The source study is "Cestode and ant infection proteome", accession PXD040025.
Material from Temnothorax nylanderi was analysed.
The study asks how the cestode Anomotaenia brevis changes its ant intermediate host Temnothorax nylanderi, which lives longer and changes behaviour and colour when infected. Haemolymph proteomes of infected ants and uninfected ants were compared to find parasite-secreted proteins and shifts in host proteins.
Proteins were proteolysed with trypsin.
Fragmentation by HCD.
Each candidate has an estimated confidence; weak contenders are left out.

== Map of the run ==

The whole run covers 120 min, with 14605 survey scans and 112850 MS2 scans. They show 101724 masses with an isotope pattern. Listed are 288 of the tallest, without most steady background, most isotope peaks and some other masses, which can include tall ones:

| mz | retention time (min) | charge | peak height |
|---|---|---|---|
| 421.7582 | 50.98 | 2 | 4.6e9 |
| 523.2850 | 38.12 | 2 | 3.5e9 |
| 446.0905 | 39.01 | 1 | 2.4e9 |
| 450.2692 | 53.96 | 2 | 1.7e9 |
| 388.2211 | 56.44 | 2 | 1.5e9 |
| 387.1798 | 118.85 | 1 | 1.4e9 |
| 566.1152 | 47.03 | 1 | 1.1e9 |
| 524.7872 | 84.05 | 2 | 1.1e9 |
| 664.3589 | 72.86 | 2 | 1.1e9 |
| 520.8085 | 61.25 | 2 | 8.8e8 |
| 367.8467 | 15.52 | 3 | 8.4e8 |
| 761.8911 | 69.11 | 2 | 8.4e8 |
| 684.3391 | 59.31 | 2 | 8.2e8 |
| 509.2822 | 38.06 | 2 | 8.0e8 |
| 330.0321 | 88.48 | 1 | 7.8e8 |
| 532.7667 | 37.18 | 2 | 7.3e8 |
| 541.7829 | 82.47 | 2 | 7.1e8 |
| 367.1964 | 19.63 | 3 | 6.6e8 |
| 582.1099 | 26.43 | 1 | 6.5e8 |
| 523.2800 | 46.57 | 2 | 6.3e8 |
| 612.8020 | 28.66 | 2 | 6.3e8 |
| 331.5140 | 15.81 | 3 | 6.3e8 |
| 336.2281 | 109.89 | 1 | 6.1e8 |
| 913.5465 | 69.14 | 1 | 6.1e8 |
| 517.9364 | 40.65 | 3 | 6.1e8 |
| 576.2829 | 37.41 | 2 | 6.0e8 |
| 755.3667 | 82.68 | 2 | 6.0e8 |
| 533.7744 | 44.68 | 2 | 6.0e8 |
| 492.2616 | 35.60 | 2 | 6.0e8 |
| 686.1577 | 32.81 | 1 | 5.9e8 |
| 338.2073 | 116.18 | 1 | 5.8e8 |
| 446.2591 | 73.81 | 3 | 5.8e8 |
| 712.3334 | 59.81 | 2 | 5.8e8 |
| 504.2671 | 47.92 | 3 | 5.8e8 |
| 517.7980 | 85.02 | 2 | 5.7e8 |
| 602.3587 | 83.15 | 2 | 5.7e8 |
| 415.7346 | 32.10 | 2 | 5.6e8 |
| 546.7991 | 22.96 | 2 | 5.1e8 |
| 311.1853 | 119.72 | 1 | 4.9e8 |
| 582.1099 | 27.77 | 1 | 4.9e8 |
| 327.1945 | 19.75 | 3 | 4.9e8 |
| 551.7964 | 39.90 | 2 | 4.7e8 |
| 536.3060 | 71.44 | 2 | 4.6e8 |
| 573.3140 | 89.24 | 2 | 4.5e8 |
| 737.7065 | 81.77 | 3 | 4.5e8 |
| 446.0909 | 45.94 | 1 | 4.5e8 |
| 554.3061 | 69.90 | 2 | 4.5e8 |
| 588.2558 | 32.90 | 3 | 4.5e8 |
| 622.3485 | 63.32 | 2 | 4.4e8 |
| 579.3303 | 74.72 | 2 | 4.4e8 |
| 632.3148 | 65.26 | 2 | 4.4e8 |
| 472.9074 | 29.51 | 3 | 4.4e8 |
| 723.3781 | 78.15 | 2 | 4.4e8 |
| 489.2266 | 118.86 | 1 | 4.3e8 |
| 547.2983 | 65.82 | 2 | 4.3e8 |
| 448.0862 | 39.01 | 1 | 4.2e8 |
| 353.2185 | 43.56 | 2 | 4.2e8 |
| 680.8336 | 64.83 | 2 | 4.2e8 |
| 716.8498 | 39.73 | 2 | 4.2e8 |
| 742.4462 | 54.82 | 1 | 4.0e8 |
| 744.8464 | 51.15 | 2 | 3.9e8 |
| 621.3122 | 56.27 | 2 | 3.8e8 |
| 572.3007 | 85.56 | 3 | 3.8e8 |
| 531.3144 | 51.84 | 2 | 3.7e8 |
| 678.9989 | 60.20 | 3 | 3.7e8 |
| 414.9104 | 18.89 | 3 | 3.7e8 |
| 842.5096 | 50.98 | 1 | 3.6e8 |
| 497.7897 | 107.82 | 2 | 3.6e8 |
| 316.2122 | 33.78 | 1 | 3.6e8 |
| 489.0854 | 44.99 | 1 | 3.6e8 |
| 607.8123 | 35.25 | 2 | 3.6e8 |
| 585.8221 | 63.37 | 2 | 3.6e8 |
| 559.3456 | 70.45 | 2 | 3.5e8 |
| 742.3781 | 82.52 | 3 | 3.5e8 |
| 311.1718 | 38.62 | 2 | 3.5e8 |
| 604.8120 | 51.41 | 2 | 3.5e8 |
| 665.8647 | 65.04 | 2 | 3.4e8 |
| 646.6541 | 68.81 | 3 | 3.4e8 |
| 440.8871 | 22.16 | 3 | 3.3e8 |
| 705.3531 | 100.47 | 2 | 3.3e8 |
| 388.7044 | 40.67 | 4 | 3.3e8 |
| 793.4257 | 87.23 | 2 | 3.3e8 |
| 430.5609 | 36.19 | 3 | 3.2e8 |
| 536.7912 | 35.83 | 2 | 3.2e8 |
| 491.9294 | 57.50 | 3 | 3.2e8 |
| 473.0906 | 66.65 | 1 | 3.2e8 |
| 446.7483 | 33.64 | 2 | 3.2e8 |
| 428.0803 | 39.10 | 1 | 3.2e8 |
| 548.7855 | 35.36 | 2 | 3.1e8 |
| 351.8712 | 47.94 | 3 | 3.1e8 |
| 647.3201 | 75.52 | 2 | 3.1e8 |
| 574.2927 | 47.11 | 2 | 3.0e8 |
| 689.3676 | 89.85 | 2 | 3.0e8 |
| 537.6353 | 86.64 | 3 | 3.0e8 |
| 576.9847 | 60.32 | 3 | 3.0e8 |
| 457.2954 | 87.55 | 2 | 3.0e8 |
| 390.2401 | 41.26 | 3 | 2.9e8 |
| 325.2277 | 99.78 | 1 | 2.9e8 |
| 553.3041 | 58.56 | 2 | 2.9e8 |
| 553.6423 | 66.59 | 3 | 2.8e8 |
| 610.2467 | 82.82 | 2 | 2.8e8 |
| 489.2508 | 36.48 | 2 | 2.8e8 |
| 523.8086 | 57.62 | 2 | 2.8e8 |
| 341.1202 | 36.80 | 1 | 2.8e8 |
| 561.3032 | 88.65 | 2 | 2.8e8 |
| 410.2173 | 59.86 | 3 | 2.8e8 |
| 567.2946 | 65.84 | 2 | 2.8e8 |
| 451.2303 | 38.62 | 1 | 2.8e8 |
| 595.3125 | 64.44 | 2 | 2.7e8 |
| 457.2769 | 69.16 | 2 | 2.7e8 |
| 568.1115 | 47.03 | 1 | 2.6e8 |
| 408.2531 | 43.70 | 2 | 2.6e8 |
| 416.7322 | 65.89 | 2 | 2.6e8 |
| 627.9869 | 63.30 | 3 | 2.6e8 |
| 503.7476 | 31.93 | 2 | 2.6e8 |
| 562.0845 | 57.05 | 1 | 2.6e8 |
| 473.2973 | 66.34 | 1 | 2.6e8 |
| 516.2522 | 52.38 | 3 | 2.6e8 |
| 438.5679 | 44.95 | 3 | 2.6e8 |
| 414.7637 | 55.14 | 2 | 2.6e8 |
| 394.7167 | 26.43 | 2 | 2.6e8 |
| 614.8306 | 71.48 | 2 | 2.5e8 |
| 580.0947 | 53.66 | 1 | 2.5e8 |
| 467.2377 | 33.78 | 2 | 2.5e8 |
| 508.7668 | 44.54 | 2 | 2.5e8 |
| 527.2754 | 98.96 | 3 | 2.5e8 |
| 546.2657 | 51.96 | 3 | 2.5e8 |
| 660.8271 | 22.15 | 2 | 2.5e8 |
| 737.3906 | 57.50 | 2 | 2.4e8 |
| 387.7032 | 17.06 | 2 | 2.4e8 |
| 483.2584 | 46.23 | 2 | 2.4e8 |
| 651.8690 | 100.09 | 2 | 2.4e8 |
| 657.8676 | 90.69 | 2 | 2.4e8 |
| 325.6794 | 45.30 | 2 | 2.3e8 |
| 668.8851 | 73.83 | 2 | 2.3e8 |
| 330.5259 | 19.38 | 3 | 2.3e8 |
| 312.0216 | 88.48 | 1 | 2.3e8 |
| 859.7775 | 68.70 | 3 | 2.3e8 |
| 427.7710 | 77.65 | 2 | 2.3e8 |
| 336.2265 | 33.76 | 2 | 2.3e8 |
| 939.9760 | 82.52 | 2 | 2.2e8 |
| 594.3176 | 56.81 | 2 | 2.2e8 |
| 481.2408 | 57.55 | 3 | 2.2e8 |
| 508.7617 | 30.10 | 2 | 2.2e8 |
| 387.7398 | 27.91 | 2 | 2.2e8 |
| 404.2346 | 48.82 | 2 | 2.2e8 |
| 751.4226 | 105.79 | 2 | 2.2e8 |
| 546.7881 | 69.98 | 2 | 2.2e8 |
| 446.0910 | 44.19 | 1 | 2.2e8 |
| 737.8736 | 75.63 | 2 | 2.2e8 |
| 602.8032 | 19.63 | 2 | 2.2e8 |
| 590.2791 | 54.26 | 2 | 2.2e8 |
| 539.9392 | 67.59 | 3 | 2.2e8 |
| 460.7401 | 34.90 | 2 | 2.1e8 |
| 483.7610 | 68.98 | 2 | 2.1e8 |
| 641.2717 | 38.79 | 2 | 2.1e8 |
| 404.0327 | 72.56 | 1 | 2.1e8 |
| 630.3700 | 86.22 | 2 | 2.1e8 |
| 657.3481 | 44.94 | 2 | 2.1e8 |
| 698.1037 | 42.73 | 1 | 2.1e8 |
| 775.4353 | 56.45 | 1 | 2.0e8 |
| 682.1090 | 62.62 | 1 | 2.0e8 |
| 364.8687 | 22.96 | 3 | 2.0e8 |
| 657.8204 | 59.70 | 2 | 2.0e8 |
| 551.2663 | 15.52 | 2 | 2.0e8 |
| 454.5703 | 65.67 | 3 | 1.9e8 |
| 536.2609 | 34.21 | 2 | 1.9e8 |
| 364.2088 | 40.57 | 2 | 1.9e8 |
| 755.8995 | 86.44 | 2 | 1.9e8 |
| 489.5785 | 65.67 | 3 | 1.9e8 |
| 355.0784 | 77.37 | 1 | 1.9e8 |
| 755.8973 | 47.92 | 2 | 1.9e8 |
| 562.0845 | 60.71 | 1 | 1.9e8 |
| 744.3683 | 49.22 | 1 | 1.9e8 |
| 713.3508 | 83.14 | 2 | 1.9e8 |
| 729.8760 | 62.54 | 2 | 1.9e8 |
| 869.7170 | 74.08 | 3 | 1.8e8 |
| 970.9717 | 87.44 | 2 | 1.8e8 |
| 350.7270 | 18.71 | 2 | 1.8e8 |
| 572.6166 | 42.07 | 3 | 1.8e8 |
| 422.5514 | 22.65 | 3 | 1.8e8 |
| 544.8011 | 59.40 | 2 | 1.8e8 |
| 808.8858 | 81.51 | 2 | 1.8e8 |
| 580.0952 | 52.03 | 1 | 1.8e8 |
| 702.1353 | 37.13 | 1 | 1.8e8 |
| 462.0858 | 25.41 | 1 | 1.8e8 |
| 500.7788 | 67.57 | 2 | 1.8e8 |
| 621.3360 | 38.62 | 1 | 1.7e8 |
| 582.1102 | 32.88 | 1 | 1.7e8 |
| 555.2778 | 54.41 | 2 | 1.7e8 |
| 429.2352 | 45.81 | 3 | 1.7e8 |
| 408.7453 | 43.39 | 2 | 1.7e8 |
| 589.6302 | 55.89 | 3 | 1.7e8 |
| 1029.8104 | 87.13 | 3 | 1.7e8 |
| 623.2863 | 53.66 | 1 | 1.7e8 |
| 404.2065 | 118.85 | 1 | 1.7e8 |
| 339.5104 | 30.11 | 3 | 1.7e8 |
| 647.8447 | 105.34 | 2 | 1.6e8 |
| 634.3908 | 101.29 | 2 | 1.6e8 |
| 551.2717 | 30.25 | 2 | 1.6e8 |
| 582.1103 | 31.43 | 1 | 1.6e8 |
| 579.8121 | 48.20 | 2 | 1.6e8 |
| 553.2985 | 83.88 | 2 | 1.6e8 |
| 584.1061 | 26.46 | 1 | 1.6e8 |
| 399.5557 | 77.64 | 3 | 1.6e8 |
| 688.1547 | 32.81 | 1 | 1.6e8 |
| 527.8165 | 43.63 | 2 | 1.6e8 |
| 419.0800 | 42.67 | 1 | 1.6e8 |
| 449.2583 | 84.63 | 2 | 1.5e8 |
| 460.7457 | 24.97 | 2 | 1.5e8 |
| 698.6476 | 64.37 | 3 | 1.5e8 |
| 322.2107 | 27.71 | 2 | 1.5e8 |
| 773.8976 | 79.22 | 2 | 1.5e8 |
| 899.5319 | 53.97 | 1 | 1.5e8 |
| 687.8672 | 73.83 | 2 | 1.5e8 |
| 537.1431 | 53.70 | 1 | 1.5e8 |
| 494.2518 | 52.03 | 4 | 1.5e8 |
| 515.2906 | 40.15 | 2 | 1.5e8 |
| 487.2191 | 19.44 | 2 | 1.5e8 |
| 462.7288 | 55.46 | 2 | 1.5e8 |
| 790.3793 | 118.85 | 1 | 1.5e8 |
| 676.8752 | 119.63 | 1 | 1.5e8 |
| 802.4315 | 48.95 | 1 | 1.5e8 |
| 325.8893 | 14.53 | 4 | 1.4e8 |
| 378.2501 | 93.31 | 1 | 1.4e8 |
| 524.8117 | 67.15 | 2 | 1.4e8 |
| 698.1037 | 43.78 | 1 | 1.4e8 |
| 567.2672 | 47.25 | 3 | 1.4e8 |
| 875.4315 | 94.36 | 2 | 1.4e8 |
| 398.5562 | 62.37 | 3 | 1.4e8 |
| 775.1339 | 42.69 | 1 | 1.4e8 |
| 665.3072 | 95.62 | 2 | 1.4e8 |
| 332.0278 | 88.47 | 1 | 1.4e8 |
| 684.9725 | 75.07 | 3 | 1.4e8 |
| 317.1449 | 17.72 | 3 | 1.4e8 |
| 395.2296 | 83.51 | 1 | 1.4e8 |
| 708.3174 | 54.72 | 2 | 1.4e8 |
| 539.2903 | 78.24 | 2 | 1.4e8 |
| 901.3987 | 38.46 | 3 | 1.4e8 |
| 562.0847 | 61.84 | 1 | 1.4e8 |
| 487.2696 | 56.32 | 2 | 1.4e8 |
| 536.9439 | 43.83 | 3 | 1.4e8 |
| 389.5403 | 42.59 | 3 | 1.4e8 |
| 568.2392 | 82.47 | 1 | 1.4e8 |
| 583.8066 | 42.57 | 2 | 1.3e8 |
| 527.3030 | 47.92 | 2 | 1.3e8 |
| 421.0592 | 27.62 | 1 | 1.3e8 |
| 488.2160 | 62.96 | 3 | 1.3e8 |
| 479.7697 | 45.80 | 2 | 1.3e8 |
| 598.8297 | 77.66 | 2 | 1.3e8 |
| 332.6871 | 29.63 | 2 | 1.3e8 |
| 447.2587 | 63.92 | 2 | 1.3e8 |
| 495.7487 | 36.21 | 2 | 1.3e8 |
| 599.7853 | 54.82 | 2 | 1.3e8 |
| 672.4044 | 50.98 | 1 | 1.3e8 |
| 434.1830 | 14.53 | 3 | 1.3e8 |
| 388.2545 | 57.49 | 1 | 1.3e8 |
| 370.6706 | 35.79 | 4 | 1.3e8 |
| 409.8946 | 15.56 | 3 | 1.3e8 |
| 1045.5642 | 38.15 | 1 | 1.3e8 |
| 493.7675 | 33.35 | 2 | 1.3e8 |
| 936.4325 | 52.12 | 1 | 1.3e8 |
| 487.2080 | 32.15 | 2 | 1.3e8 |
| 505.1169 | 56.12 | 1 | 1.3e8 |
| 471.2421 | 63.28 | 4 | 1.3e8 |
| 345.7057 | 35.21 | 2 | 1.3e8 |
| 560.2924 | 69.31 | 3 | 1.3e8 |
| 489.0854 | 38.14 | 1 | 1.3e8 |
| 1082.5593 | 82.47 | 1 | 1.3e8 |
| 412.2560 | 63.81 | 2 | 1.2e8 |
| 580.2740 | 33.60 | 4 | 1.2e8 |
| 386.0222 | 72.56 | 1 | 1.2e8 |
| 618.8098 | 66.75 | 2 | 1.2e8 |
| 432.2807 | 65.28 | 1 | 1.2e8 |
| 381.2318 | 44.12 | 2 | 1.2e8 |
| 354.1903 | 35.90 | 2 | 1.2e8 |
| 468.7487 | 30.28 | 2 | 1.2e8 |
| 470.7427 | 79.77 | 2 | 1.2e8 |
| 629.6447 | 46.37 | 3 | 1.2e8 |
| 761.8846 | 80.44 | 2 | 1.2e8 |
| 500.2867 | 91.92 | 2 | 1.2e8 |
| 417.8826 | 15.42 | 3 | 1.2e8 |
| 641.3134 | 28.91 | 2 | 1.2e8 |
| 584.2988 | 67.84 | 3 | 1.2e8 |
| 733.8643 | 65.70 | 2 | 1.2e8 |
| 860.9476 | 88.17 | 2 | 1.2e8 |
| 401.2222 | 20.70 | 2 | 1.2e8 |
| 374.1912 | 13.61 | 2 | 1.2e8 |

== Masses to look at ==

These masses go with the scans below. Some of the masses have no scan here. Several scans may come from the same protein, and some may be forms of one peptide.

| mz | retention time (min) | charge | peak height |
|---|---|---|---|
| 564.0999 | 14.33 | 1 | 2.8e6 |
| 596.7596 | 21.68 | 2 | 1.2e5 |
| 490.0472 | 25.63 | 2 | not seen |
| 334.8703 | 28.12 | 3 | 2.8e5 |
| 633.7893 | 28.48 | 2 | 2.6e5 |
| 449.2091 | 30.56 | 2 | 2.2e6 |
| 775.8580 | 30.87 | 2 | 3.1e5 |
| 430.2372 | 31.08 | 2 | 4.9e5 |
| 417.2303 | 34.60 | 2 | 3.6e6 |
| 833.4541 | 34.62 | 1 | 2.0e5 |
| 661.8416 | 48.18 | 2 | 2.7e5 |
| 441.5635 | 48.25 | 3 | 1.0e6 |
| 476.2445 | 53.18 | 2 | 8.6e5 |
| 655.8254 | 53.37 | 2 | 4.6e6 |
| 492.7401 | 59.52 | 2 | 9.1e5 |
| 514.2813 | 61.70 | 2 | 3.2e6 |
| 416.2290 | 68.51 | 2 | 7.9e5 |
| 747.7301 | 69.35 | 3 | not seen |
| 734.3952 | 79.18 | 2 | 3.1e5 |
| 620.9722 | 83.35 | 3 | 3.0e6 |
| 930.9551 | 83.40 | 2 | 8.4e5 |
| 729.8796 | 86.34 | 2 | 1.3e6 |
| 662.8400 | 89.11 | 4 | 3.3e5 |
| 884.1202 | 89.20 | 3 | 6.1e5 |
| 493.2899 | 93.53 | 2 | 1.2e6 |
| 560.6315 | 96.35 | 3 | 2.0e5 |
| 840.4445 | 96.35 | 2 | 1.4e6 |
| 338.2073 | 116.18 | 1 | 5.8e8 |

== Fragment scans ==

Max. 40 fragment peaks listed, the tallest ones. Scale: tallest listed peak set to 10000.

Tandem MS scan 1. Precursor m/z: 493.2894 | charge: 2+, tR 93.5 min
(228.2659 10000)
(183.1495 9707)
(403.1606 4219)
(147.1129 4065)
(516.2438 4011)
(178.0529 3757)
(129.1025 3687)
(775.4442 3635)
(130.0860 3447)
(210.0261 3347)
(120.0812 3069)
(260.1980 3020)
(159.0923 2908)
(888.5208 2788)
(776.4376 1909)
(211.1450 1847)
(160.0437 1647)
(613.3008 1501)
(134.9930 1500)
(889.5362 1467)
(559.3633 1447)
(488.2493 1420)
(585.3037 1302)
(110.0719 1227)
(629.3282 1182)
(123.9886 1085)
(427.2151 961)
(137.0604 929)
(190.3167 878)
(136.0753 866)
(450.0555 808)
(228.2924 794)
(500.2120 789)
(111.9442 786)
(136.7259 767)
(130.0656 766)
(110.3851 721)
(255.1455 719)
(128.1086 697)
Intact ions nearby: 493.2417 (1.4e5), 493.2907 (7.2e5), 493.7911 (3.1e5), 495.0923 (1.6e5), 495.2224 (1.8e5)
Identified fragments:
  147.1129 y1
  260.1980 y2
  559.3633 y4
  775.4442 y6
  888.5208 y7
  211.1450 b2
  427.2151 b4
  613.3008 b5
  129.1025 y1-H2O
  130.0860 y1-NH3
  183.1495 a2
  585.3037 a5
  403.1606 int TDW
  516.2438 int LTDW
  159.0923 imm(W)
Candidate sequences:
* PLTDWLIK, 99%
From: DNA-directed RNA polymerase subunit (LOC112454564, A0A6J1PRB1, Temnothorax curvispinosus)

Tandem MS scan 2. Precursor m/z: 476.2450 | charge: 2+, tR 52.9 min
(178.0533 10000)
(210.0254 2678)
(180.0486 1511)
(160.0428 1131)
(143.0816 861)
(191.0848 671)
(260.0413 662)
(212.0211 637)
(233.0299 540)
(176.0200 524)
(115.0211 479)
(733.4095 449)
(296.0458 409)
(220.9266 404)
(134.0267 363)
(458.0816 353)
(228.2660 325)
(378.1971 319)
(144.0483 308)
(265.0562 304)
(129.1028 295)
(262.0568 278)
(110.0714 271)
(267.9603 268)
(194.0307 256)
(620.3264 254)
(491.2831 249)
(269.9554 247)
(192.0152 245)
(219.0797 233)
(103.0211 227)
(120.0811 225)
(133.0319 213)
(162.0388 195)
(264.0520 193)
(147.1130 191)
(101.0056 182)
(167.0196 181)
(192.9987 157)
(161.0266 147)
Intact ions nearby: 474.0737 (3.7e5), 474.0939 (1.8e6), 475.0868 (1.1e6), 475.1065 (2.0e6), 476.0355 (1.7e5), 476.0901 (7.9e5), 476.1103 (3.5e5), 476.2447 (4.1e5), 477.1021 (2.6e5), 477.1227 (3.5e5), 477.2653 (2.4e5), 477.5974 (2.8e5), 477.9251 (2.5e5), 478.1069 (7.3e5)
Identified fragments:
  147.1130 y1
  378.1971 y4
  491.2831 y5
  620.3264 y6
  733.4095 y7
  219.0797 b2
  129.1028 y1-H2O
  191.0848 a2
Candidate sequences:
* SMLELGSSK, 90%
From: DNA-directed RNA polymerase subunit (LOC112454564, A0A6J1PRB1, Temnothorax curvispinosus)

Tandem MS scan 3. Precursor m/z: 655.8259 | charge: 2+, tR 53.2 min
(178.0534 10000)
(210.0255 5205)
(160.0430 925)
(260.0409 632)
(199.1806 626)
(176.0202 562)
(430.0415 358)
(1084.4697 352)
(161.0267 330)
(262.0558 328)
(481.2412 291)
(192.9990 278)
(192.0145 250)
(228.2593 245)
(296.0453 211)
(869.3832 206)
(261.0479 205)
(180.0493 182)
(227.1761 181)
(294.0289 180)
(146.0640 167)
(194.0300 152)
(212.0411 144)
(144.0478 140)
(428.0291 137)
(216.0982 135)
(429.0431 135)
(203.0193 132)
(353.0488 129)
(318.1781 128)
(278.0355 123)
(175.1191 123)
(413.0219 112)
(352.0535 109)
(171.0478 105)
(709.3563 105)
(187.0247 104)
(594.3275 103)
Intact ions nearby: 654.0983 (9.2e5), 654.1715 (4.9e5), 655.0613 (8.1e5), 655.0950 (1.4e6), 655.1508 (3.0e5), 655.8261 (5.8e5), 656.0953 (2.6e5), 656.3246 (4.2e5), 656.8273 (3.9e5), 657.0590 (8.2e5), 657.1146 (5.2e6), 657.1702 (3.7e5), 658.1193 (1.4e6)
Identified fragments:
  318.1781 y3
  481.2412 y4
  594.3275 y5
  709.3563 y6
  869.3832 y7
  1084.4697 y9
  227.1761 b2
  199.1806 a2
Candidate sequences:
* LLSQC[Carbamidomethyl]DIYGNK, 90%
From: DNA-directed RNA polymerase subunit (LOC112454564, A0A6J1PRB1, Temnothorax curvispinosus)

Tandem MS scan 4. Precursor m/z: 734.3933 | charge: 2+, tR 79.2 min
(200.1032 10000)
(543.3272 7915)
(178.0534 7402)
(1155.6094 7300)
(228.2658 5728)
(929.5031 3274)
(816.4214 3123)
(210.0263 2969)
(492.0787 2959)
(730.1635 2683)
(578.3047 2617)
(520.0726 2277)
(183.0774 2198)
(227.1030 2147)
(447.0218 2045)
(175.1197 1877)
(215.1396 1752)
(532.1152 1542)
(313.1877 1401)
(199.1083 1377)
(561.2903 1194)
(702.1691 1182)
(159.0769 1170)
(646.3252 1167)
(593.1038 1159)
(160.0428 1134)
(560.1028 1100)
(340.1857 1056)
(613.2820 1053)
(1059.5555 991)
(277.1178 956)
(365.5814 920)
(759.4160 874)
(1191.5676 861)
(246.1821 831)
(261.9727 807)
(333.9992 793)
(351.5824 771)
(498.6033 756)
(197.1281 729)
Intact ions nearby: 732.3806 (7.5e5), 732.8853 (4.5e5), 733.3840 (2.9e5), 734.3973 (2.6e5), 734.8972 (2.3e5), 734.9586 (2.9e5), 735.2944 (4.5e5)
Identified fragments:
  175.1197 y1
  543.3272 y5
  816.4214 y8
  929.5031 y9
  1155.6094 y11
  578.3047 y11^2+
  200.1032 b2
  313.1877 b3
  183.0774 b2-NH3
  159.0769 int GT
  199.1083 int PE-CO
  227.1030 int PE
  340.1857 int LPE
  613.2820 int PELGTD
Candidate sequences:
* AQLPELGTDPASLR, 90%
From: Talin-1 isoform X1 (LOC112454715, A0A6J1PRY4, Temnothorax curvispinosus)

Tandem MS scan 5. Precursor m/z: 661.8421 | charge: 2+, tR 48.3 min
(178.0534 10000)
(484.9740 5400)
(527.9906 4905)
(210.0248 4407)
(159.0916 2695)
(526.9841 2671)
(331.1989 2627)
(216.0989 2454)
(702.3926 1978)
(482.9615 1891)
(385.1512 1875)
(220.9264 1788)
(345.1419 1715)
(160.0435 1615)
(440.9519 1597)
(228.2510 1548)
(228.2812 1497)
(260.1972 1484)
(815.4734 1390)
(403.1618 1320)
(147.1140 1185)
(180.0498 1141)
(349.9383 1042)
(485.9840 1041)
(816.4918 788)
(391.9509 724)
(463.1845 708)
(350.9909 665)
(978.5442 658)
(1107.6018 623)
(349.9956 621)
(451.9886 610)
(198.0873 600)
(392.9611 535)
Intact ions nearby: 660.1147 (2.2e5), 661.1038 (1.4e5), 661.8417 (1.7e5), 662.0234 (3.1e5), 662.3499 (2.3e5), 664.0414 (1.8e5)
Identified fragments:
  147.1140 y1
  331.1989 y3
  702.3926 y6
  815.4734 y7
  978.5442 y8
  1107.6018 y9
  216.0989 b2
  345.1419 b3
  198.0873 b2-H2O
  159.0916 imm(W)
Candidate sequences:
* TNEYIGWKPSK, 99%
From: DNA-directed RNA polymerase subunit (LOC112454564, A0A6J1PRB1, Temnothorax curvispinosus)

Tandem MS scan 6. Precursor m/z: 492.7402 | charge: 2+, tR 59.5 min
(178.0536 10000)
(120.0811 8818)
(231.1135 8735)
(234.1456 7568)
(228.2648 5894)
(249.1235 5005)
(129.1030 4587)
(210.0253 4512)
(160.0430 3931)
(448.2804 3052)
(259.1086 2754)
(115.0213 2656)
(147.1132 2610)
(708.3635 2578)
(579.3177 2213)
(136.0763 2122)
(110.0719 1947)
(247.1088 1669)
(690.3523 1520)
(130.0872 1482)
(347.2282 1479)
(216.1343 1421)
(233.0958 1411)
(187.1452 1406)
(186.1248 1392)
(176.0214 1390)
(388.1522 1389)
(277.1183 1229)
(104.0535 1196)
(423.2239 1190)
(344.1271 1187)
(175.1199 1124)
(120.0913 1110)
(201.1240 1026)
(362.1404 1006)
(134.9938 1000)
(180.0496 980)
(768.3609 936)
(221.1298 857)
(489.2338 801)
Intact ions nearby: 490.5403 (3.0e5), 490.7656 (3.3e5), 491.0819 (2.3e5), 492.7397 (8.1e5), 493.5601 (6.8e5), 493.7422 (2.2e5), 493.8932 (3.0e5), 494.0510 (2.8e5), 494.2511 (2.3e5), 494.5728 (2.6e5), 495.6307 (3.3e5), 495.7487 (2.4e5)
Identified fragments:
  147.1132 y1
  234.1456 y2
  347.2282 y3
  448.2804 y4
  579.3177 y5
  708.3635 y6
  277.1183 b2
  129.1030 y1-H2O
  130.0872 y1-NH3
  216.1343 y2-H2O
  690.3523 y6-H2O
  259.1086 b2-H2O
  388.1522 b3-H2O
  249.1235 a2
  201.1240 int IS
  233.0958 int MT
  344.1271 int EMT-H2O
  362.1404 int EMT
  104.0535 imm(M)
  120.0811 imm(F)
Candidate sequences:
* EFEMTISK, 99%
From: DNA-directed RNA polymerase subunit (LOC112454564, A0A6J1PRB1, Temnothorax curvispinosus)

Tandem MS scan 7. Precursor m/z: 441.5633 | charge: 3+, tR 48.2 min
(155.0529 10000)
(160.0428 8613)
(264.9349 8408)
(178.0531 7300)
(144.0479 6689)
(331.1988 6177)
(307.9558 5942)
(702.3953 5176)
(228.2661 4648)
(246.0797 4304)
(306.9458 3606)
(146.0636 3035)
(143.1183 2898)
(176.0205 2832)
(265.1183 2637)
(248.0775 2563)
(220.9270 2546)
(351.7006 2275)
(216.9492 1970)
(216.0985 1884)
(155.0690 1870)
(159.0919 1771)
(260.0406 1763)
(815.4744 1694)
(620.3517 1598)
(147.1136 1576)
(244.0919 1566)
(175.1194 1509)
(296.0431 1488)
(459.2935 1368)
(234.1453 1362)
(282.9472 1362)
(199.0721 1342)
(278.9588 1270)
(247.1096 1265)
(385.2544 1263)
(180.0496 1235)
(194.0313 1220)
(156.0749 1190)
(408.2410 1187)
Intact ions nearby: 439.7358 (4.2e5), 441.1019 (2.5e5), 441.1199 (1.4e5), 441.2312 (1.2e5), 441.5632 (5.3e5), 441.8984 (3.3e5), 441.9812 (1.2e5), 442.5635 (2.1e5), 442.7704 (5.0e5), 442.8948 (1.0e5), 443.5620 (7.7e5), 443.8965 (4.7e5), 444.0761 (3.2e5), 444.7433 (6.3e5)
The same neutral mass as scan 5, in a different charge state and at about the same time. Shared peaks include scan 5's b2, y1, y3, y6 and y7.
Identified fragments:
  147.1136 y1
  234.1453 y2
  331.1988 y3
  459.2935 y4
  702.3953 y6
  351.7006 y6^2+
  815.4744 y7
  408.2410 y7^2+
  216.0985 b2
  199.0721 b2-NH3
  159.0919 imm(W)
Candidate sequences:
* TNEYIGWKPSK, 99%
From: DNA-directed RNA polymerase subunit (LOC112454564, A0A6J1PRB1, Temnothorax curvispinosus)

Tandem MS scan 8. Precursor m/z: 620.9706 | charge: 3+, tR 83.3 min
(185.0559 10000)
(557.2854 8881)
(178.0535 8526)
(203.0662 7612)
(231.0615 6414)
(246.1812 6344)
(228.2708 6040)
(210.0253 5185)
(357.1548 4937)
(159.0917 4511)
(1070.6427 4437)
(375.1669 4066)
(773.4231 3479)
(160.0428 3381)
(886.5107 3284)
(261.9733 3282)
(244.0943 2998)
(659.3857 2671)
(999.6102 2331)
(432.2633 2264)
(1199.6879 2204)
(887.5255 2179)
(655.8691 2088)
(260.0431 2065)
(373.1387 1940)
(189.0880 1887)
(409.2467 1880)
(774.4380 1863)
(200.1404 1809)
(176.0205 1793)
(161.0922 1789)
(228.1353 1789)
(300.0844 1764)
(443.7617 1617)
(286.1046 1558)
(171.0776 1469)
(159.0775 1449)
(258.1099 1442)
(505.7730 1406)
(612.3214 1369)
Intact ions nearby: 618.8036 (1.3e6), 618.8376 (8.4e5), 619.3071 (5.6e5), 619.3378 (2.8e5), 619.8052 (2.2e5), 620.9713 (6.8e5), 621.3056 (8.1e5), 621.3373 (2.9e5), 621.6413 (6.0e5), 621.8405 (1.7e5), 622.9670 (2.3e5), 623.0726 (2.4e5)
Identified fragments:
  246.1812 y2
  409.2467 y3
  659.3857 y5
  773.4231 y6
  886.5107 y7
  443.7617 y7^2+
  999.6102 y8
  1070.6427 y9
  1199.6879 y10
  231.0615 b2
  655.8691 y11-NH3^2+
  300.0844 b3-H2O
  203.0662 a2
  373.1387 int DQE
Candidate sequences:
* DDSTDQEALLNHLYVK, 99%
From: DNA-directed RNA polymerase subunit (LOC112454564, A0A6J1PRB1, Temnothorax curvispinosus)

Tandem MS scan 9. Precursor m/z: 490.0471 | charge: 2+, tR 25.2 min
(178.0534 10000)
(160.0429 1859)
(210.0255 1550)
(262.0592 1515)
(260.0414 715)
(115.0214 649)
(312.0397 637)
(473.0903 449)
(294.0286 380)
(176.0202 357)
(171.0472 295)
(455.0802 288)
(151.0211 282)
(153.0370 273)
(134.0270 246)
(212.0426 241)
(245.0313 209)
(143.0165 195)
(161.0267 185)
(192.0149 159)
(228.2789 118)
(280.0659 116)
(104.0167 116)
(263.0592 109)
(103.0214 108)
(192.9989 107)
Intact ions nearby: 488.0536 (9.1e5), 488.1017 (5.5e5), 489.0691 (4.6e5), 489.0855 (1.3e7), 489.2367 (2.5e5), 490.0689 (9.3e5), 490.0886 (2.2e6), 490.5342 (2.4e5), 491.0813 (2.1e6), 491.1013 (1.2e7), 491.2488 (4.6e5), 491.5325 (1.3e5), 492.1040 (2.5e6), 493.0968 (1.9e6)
Identified fragments: -
Candidate sequences: no peptide assigned

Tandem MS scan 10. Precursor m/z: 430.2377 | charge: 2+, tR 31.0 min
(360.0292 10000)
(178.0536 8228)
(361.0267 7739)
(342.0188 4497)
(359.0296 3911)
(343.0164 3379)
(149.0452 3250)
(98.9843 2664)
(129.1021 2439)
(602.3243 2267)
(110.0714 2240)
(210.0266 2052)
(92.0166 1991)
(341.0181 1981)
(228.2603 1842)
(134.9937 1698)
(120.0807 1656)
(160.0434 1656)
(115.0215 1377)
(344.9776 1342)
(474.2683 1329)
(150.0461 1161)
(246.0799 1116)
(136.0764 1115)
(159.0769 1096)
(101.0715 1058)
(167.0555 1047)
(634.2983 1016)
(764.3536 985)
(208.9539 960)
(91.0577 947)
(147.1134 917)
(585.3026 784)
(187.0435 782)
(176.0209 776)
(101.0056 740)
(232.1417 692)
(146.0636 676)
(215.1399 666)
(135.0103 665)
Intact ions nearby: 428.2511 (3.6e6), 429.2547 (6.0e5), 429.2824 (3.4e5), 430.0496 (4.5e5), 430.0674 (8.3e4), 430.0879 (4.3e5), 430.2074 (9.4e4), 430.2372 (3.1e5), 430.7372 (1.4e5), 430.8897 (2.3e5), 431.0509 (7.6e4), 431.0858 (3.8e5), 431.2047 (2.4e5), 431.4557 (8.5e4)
Identified fragments:
  232.1417 y2
  474.2683 y4
  602.3243 y5
  159.0769 b2
  585.3026 y5-NH3
  101.0715 imm(Q)
Candidate sequences:
* TGVQELGR, 90%
From: Talin-1 isoform X1 (LOC112454715, A0A6J1PRY4, Temnothorax curvispinosus)

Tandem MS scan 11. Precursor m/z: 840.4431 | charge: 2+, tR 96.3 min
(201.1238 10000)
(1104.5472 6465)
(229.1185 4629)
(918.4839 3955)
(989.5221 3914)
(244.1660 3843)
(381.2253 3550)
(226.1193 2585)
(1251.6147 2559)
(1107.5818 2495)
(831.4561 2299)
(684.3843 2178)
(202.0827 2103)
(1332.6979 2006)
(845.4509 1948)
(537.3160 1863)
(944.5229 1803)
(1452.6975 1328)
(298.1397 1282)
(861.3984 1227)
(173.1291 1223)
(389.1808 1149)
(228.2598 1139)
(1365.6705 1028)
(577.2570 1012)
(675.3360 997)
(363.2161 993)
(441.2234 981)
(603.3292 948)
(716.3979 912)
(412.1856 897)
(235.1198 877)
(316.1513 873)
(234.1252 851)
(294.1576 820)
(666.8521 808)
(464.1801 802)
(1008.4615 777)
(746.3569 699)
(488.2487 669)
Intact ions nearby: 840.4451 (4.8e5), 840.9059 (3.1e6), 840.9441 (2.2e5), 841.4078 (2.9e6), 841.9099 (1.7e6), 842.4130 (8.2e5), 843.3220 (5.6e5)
Identified fragments:
  603.3292 y6
  716.3979 y7
  845.4509 y8
  944.5229 y9
  1107.5818 y10
  1332.6979 y12
  666.8521 y12^2+
  201.1238 b2
  173.1291 a2
  389.1808 int PQY
  488.2487 int PQYV
Candidate sequences:
* SLFPQYVELANTAAR, 99%
From: DNA-directed RNA polymerase subunit (LOC112454564, A0A6J1PRB1, Temnothorax curvispinosus)
Looks chimeric with: DLSNFDASFFGVHPK (2+, m/z 840.91): b2 229.1185, y2 244.1660, b3 316.1513, y3 381.2253, y5 537.3160, y6 684.3843, y7 831.4561, y8 918.4839, y9 989.5221, y10 1104.5472, y11 1251.6147, y12 1365.6705, y13 1452.6975

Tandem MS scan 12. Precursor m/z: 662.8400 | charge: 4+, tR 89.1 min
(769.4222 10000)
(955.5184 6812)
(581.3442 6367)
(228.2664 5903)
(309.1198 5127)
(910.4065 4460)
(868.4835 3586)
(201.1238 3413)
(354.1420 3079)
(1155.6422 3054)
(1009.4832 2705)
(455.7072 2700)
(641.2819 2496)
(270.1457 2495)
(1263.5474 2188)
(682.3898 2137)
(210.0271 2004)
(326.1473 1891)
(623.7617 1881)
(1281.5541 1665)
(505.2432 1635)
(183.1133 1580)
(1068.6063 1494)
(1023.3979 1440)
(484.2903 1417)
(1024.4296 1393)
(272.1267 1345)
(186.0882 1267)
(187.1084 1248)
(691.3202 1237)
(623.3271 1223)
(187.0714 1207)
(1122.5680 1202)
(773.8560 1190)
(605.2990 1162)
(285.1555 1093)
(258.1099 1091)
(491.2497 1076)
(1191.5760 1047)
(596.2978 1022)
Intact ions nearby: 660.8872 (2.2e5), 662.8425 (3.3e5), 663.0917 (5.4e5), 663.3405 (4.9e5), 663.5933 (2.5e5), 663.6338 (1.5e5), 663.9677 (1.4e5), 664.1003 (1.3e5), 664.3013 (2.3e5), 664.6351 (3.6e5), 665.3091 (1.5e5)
Identified fragments:
  484.2903 y4
  581.3442 y5
  682.3898 y6
  769.4222 y7
  868.4835 y8
  955.5184 y9
  1068.6063 y10
  1155.6422 y11
  187.0714 b2
  258.1099 b3
  1281.5541 b13
  641.2819 b13^2+
  354.1420 b4-H2O
  1263.5474 b13-H2O
  183.1133 int IS-H2O
  186.0882 int AN
  187.1084 int SV
  201.1238 int IS
  272.1267 int VGD
Candidate sequences:
* EGANPGFHEAVGDVISLSVSTPSHLK, 90%
From: DNA-directed RNA polymerase subunit (LOC112454564, A0A6J1PRB1, Temnothorax curvispinosus)

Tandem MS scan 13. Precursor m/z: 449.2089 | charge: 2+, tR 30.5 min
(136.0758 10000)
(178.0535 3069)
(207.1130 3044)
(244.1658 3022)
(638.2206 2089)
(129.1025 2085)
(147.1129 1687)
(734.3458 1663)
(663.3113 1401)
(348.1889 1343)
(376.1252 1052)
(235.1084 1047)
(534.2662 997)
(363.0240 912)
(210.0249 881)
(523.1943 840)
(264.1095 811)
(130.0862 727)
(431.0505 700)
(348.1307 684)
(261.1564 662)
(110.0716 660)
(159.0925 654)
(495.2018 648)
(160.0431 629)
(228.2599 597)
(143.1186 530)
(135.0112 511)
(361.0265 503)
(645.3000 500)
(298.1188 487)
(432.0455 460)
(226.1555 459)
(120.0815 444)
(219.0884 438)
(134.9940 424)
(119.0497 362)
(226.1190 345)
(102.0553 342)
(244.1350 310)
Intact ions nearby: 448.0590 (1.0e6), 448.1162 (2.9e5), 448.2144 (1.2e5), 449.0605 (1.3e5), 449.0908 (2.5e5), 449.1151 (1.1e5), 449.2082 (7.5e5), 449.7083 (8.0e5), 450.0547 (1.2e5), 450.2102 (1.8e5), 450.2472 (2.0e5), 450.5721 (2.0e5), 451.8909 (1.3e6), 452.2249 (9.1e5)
Identified fragments:
  147.1129 y1
  261.1564 y2
  348.1889 y3
  534.2662 y4
  663.3113 y5
  734.3458 y6
  235.1084 b2
  129.1025 y1-H2O
  130.0862 y1-NH3
  645.3000 y5-H2O
  207.1130 a2
  102.0553 imm(E)
  136.0758 imm(Y)
  159.0925 imm(W)
Candidate sequences:
* YAEWSNK, 98%
From: DNA-directed RNA polymerase subunit (LOC112454564, A0A6J1PRB1, Temnothorax curvispinosus)

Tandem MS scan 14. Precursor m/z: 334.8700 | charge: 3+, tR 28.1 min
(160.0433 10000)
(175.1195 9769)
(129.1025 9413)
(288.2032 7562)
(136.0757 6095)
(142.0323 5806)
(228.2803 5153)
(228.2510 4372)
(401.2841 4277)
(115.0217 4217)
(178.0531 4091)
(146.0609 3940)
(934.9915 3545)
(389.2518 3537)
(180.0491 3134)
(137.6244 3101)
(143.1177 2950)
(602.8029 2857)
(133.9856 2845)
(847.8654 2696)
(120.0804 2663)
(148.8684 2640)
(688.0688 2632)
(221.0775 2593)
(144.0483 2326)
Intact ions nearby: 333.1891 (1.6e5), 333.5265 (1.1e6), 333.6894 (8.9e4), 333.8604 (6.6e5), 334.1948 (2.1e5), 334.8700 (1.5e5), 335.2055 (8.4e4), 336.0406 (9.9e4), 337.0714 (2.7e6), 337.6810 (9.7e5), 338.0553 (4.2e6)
Identified fragments: -
Candidate sequences: unidentified

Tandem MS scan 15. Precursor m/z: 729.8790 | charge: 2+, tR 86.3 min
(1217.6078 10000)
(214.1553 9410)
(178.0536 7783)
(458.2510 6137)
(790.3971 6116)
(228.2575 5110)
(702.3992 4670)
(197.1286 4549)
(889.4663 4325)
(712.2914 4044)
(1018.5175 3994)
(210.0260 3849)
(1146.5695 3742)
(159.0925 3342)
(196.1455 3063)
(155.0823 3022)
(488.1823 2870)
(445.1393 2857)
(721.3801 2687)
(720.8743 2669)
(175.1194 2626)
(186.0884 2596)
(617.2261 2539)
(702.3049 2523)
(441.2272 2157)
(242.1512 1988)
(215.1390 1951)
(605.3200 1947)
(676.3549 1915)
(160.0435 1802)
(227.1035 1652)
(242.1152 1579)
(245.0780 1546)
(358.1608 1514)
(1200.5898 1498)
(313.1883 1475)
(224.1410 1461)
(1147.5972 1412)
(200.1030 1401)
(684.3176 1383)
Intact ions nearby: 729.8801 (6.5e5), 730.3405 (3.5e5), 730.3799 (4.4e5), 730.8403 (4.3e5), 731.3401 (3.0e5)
Identified fragments:
  175.1194 y1
  458.2510 y3
  605.3200 y4
  676.3549 y5
  790.3971 y6
  889.4663 y7
  1018.5175 y8
  1146.5695 y9
  1217.6078 y10
  242.1512 b2
  313.1883 b3
  441.2272 y3-NH3
  1200.5898 y10-NH3
  224.1410 b2-H2O
  214.1553 a2
  720.8743 parent-H2O^2+
  186.0884 int NA
  200.1030 int AQ
  159.0925 imm(W)
  721.3801 parent-H2O^2+ M+1
Candidate sequences:
* QIAQEVNAFPWR, 99%
From: DNA-directed RNA polymerase subunit (LOC112454564, A0A6J1PRB1, Temnothorax curvispinosus)

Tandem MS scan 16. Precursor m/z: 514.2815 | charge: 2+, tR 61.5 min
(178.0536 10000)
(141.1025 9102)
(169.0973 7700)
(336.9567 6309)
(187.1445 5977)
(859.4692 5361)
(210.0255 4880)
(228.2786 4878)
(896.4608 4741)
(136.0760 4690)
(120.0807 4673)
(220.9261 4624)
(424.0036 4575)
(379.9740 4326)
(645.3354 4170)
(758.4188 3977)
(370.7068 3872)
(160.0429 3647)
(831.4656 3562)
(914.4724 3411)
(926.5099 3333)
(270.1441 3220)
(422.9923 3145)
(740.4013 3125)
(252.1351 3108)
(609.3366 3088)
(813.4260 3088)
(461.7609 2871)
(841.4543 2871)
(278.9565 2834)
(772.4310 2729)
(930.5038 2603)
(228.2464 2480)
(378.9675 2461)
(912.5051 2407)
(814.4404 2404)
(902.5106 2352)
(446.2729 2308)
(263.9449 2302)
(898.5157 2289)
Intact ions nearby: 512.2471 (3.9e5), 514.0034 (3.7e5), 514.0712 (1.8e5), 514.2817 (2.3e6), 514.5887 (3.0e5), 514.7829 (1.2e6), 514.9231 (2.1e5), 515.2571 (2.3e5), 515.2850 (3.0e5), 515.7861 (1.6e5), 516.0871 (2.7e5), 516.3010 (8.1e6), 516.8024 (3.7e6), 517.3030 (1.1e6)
Identified fragments:
  645.3354 y6
  758.4188 y7
  926.5099 y9
  270.1441 b3
  740.4013 y7-H2O
  370.7068 y7-H2O^2+
  252.1351 b3-H2O
Candidate sequences:
* TPALNGALDR, 60%
* something else, 40%
From: DNA-directed RNA polymerase subunit (LOC112454564, A0A6J1PRB1, Temnothorax curvispinosus), if the peptide is right

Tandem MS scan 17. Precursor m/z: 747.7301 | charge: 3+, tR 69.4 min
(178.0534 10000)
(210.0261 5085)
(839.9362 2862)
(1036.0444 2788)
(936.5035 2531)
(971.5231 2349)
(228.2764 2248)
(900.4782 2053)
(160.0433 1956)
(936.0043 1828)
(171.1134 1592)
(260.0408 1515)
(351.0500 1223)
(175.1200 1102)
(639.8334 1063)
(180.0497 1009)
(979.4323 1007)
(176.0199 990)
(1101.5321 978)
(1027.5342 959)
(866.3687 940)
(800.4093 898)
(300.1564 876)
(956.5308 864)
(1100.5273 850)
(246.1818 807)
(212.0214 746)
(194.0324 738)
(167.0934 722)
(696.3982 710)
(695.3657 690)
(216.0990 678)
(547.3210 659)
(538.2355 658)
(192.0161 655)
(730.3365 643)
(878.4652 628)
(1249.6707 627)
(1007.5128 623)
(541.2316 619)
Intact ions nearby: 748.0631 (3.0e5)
Identified fragments:
  175.1200 y1
  547.3210 y5
  878.4652 y8
  1007.5128 y9
  900.4782 y16^2+
  936.0043 y17^2+
  971.5231 y18^2+
  1036.0444 y19^2+
  171.1134 b2
  300.1564 b3
  1027.5342 y19-NH3^2+
  936.5035 y17^2+ M+1
Candidate sequences:
* AVEAASLRPLPEETTESTALR, 90%
From: Talin-1 isoform X1 (LOC112454715, A0A6J1PRY4, Temnothorax curvispinosus)

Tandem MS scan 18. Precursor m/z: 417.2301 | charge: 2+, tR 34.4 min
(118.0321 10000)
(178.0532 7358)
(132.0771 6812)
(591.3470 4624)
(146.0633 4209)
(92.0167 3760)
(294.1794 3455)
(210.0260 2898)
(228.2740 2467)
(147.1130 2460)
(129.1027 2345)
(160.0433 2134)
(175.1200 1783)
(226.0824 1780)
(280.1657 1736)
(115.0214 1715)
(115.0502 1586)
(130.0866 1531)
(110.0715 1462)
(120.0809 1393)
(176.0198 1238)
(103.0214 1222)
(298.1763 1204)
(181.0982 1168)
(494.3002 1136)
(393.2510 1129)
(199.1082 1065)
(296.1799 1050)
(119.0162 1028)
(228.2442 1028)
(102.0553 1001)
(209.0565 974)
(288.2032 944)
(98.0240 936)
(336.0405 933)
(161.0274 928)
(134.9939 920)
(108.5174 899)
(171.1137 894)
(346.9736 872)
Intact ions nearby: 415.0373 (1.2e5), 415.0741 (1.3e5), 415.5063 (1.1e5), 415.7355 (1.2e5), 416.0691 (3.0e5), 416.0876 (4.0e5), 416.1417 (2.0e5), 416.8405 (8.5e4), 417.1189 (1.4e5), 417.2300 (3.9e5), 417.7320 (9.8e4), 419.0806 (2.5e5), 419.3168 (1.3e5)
Identified fragments:
  147.1130 y1
  294.1794 y2
  393.2510 y3
  494.3002 y4
  591.3470 y5
  296.1799 y5^2+
  129.1027 y1-H2O
  130.0866 y1-NH3
  226.0824 b2-NH3
  280.1657 int PTV-H2O
  298.1763 int PTV
  120.0809 imm(F)
Candidate sequences:
* NQPTVFK, 99%
From: DNA-directed RNA polymerase subunit (LOC112454564, A0A6J1PRB1, Temnothorax curvispinosus)

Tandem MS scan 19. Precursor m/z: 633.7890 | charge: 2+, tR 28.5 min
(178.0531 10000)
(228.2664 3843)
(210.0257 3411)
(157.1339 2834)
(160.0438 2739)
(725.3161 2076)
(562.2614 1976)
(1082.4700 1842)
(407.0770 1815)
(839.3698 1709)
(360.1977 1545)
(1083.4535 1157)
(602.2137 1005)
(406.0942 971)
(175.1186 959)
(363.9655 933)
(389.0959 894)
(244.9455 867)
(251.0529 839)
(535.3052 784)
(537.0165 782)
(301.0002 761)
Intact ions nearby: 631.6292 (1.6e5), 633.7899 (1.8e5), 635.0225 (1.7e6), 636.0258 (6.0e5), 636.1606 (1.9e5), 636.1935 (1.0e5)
Identified fragments:
  175.1186 y1
  360.1977 y3
  562.2614 y5
  725.3161 y6
  839.3698 y7
  1082.4700 y9
  157.1339 a2
Candidate sequences:
* ALDQNYSDANR, 98%
From: Talin-1 isoform X1 (LOC112454715, A0A6J1PRY4, Temnothorax curvispinosus)

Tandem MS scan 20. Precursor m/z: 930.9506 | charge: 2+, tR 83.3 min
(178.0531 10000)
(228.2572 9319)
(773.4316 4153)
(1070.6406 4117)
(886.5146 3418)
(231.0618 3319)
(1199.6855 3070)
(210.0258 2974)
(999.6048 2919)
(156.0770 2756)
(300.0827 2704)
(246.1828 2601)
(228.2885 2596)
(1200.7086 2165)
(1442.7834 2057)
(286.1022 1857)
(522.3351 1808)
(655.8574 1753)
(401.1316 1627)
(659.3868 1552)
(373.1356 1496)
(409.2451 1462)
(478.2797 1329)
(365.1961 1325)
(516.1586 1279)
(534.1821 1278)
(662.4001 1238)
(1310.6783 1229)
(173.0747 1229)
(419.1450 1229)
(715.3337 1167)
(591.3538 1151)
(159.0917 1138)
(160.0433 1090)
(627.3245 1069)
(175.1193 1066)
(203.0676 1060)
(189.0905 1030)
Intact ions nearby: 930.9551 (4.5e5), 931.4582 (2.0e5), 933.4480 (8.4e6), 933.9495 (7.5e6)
The same neutral mass as scan 8, in a different charge state and at about the same time. Shared peaks include scan 8's y2, y3, y5, y6, y7, y8, y9 and y10.
Identified fragments:
  246.1828 y2
  409.2451 y3
  522.3351 y4
  659.3868 y5
  773.4316 y6
  886.5146 y7
  999.6048 y8
  1070.6406 y9
  1199.6855 y10
  1442.7834 y12
  231.0618 b2
  419.1450 b4
  655.8574 y11-NH3^2+
  300.0827 b3-H2O
  401.1316 b4-H2O
  516.1586 b5-H2O
  203.0676 a2
  365.1961 int LNH
  373.1356 int DQE
  478.2797 int LLNH
Candidate sequences:
* DDSTDQEALLNHLYVK, 99%
From: DNA-directed RNA polymerase subunit (LOC112454564, A0A6J1PRB1, Temnothorax curvispinosus)

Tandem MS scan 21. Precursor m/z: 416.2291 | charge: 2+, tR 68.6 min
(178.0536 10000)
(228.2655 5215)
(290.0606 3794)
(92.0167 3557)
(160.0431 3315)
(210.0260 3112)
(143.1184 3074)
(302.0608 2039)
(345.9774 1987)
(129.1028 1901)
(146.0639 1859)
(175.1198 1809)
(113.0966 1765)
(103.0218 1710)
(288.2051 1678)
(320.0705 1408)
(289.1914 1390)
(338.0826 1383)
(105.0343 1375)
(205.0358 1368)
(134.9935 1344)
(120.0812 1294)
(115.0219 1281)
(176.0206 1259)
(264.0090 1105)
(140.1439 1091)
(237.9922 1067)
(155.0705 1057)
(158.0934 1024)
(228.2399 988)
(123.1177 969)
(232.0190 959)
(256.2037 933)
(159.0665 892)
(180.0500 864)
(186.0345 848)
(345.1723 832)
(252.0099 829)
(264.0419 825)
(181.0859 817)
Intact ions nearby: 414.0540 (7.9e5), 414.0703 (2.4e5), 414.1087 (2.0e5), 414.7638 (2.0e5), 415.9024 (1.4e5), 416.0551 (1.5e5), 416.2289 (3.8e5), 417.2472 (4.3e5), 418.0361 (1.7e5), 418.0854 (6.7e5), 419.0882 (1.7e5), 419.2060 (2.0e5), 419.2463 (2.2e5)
Identified fragments: -
Candidate sequences: unidentified

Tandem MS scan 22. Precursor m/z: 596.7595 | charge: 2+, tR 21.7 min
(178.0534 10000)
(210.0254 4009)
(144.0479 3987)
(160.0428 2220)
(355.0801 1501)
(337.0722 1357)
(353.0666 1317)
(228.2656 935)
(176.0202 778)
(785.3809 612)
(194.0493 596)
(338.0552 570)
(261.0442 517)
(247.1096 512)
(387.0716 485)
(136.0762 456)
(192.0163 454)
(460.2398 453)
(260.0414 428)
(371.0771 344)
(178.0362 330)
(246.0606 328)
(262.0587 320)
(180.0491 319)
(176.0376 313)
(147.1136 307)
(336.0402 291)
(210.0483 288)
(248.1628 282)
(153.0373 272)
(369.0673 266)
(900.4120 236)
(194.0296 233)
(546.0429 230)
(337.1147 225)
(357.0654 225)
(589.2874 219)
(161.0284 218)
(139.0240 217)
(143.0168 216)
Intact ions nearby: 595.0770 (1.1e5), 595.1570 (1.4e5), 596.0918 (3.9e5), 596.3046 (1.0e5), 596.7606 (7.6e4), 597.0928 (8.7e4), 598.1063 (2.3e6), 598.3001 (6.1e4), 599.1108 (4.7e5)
Identified fragments:
  147.1136 y1
  248.1628 y2
  460.2398 y4
  785.3809 y7
  900.4120 y8
  136.0762 imm(Y)
Candidate sequences:
* EYDPNNPDTK, 80%
* something else, 20%
From: DNA-directed RNA polymerase subunit (LOC112454564, A0A6J1PRB1, Temnothorax curvispinosus), if the peptide is right

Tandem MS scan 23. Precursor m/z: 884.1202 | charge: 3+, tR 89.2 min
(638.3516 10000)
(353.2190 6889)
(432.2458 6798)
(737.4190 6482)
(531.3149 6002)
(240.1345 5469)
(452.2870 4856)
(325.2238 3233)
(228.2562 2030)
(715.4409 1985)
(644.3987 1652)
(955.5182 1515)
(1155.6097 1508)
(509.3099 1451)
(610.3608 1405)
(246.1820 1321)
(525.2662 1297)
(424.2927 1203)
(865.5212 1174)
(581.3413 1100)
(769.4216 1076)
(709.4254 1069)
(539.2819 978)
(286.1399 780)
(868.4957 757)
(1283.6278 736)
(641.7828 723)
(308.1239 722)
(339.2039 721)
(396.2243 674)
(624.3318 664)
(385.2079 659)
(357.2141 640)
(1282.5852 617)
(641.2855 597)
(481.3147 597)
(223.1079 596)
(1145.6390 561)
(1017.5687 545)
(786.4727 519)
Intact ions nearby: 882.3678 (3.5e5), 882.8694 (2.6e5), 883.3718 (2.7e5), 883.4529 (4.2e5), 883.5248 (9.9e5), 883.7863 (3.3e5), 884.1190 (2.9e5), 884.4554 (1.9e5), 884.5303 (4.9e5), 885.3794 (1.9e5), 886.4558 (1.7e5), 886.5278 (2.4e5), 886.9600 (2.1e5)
Identified fragments:
  581.3413 y5
  769.4216 y7
  385.2079 y7^2+
  868.4957 y8
  955.5182 y9
  641.2855 b13^2+
  641.7828 b13^2+ M+1
Candidate sequences:
* EGANPGFHEAVGDVISLSVSTPSHLK via the M+2 peak, 60%
* something else, 40%
From: DNA-directed RNA polymerase subunit (LOC112454564, A0A6J1PRB1, Temnothorax curvispinosus), if the peptide is right

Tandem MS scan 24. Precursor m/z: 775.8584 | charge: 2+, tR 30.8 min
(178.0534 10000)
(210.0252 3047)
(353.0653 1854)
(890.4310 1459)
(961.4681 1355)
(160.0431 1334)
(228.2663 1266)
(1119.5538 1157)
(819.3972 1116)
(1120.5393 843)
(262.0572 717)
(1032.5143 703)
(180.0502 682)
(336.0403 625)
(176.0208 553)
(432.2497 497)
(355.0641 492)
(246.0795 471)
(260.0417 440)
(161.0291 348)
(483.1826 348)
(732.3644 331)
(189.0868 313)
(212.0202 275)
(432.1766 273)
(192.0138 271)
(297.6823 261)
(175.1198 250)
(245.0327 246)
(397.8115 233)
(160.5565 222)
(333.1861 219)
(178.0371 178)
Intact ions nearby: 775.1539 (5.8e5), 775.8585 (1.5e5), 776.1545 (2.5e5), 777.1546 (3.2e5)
Identified fragments:
  175.1198 y1
  333.1861 y3
  432.2497 y4
  732.3644 y7
  819.3972 y8
  890.4310 y9
  961.4681 y10
  1032.5143 y11
  1119.5538 y12
  432.1766 b5
  189.0868 a2
Candidate sequences:
* DTSGASAAASNADVSAR, 99%
From: Talin-1 isoform X1 (LOC112454715, A0A6J1PRY4, Temnothorax curvispinosus)

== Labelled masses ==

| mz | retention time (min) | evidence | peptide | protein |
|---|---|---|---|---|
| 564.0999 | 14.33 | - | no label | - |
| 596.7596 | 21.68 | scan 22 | EYDPNNPDTK (uncertain) | DNA-directed RNA polymerase subunit (A0A6J1PRB1), if the peptide is right |
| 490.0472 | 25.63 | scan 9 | no label | - |
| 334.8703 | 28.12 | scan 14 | no label | - |
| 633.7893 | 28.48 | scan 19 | ALDQNYSDANR | Talin-1 isoform X1 (A0A6J1PRY4) |
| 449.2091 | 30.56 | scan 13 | YAEWSNK | DNA-directed RNA polymerase subunit (A0A6J1PRB1) |
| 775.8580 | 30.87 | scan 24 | DTSGASAAASNADVSAR | Talin-1 isoform X1 (A0A6J1PRY4) |
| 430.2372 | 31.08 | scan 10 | TGVQELGR | Talin-1 isoform X1 (A0A6J1PRY4) |
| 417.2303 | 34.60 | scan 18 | NQPTVFK | DNA-directed RNA polymerase subunit (A0A6J1PRB1) |
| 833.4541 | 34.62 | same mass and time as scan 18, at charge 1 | NQPTVFK | DNA-directed RNA polymerase subunit (A0A6J1PRB1) |
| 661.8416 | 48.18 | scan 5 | TNEYIGWKPSK | DNA-directed RNA polymerase subunit (A0A6J1PRB1) |
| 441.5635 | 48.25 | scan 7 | TNEYIGWKPSK | DNA-directed RNA polymerase subunit (A0A6J1PRB1) |
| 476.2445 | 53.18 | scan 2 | SMLELGSSK | DNA-directed RNA polymerase subunit (A0A6J1PRB1) |
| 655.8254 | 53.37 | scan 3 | LLSQC[Carbamidomethyl]DIYGNK | DNA-directed RNA polymerase subunit (A0A6J1PRB1) |
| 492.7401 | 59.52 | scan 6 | EFEMTISK | DNA-directed RNA polymerase subunit (A0A6J1PRB1) |
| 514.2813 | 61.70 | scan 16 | TPALNGALDR (uncertain) | DNA-directed RNA polymerase subunit (A0A6J1PRB1), if the peptide is right |
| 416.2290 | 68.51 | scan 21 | no label | - |
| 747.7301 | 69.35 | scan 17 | AVEAASLRPLPEETTESTALR | Talin-1 isoform X1 (A0A6J1PRY4) |
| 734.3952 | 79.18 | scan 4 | AQLPELGTDPASLR | Talin-1 isoform X1 (A0A6J1PRY4) |
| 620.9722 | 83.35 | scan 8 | DDSTDQEALLNHLYVK | DNA-directed RNA polymerase subunit (A0A6J1PRB1) |
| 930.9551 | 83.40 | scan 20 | DDSTDQEALLNHLYVK | DNA-directed RNA polymerase subunit (A0A6J1PRB1) |
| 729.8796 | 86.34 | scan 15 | QIAQEVNAFPWR | DNA-directed RNA polymerase subunit (A0A6J1PRB1) |
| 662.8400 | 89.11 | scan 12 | EGANPGFHEAVGDVISLSVSTPSHLK | DNA-directed RNA polymerase subunit (A0A6J1PRB1) |
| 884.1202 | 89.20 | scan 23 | EGANPGFHEAVGDVISLSVSTPSHLK via the M+2 peak (uncertain) | DNA-directed RNA polymerase subunit (A0A6J1PRB1), if the peptide is right |
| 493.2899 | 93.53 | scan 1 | PLTDWLIK | DNA-directed RNA polymerase subunit (A0A6J1PRB1) |
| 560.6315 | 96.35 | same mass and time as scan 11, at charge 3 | SLFPQYVELANTAAR | DNA-directed RNA polymerase subunit (A0A6J1PRB1) |
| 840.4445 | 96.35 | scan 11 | SLFPQYVELANTAAR | DNA-directed RNA polymerase subunit (A0A6J1PRB1) |
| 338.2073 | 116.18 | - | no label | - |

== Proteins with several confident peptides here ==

- Scans 1, 2, 3, 5, 6, 7, 8, 11, 12, 13, 15, 18 and 20: 11 peptides of DNA-directed RNA polymerase subunit (LOC112454564, A0A6J1PRB1, Temnothorax curvispinosus). These scans cover residues 52-58, 91-102, 131-138, 195-209, 395-427, 434-449, 552-562, 570-578, 604-611 and 616-626 of its 2042 residues. Scans 16, 22 and 23 may belong here too.
- Scans 4, 10, 17, 19 and 24: 5 peptides of Talin-1 isoform X1 (LOC112454715, A0A6J1PRY4, Temnothorax curvispinosus). These scans cover residues 594-607, 1159-1179, 1632-1642, 1987-2003 and 2006-2013 of its 2942 residues.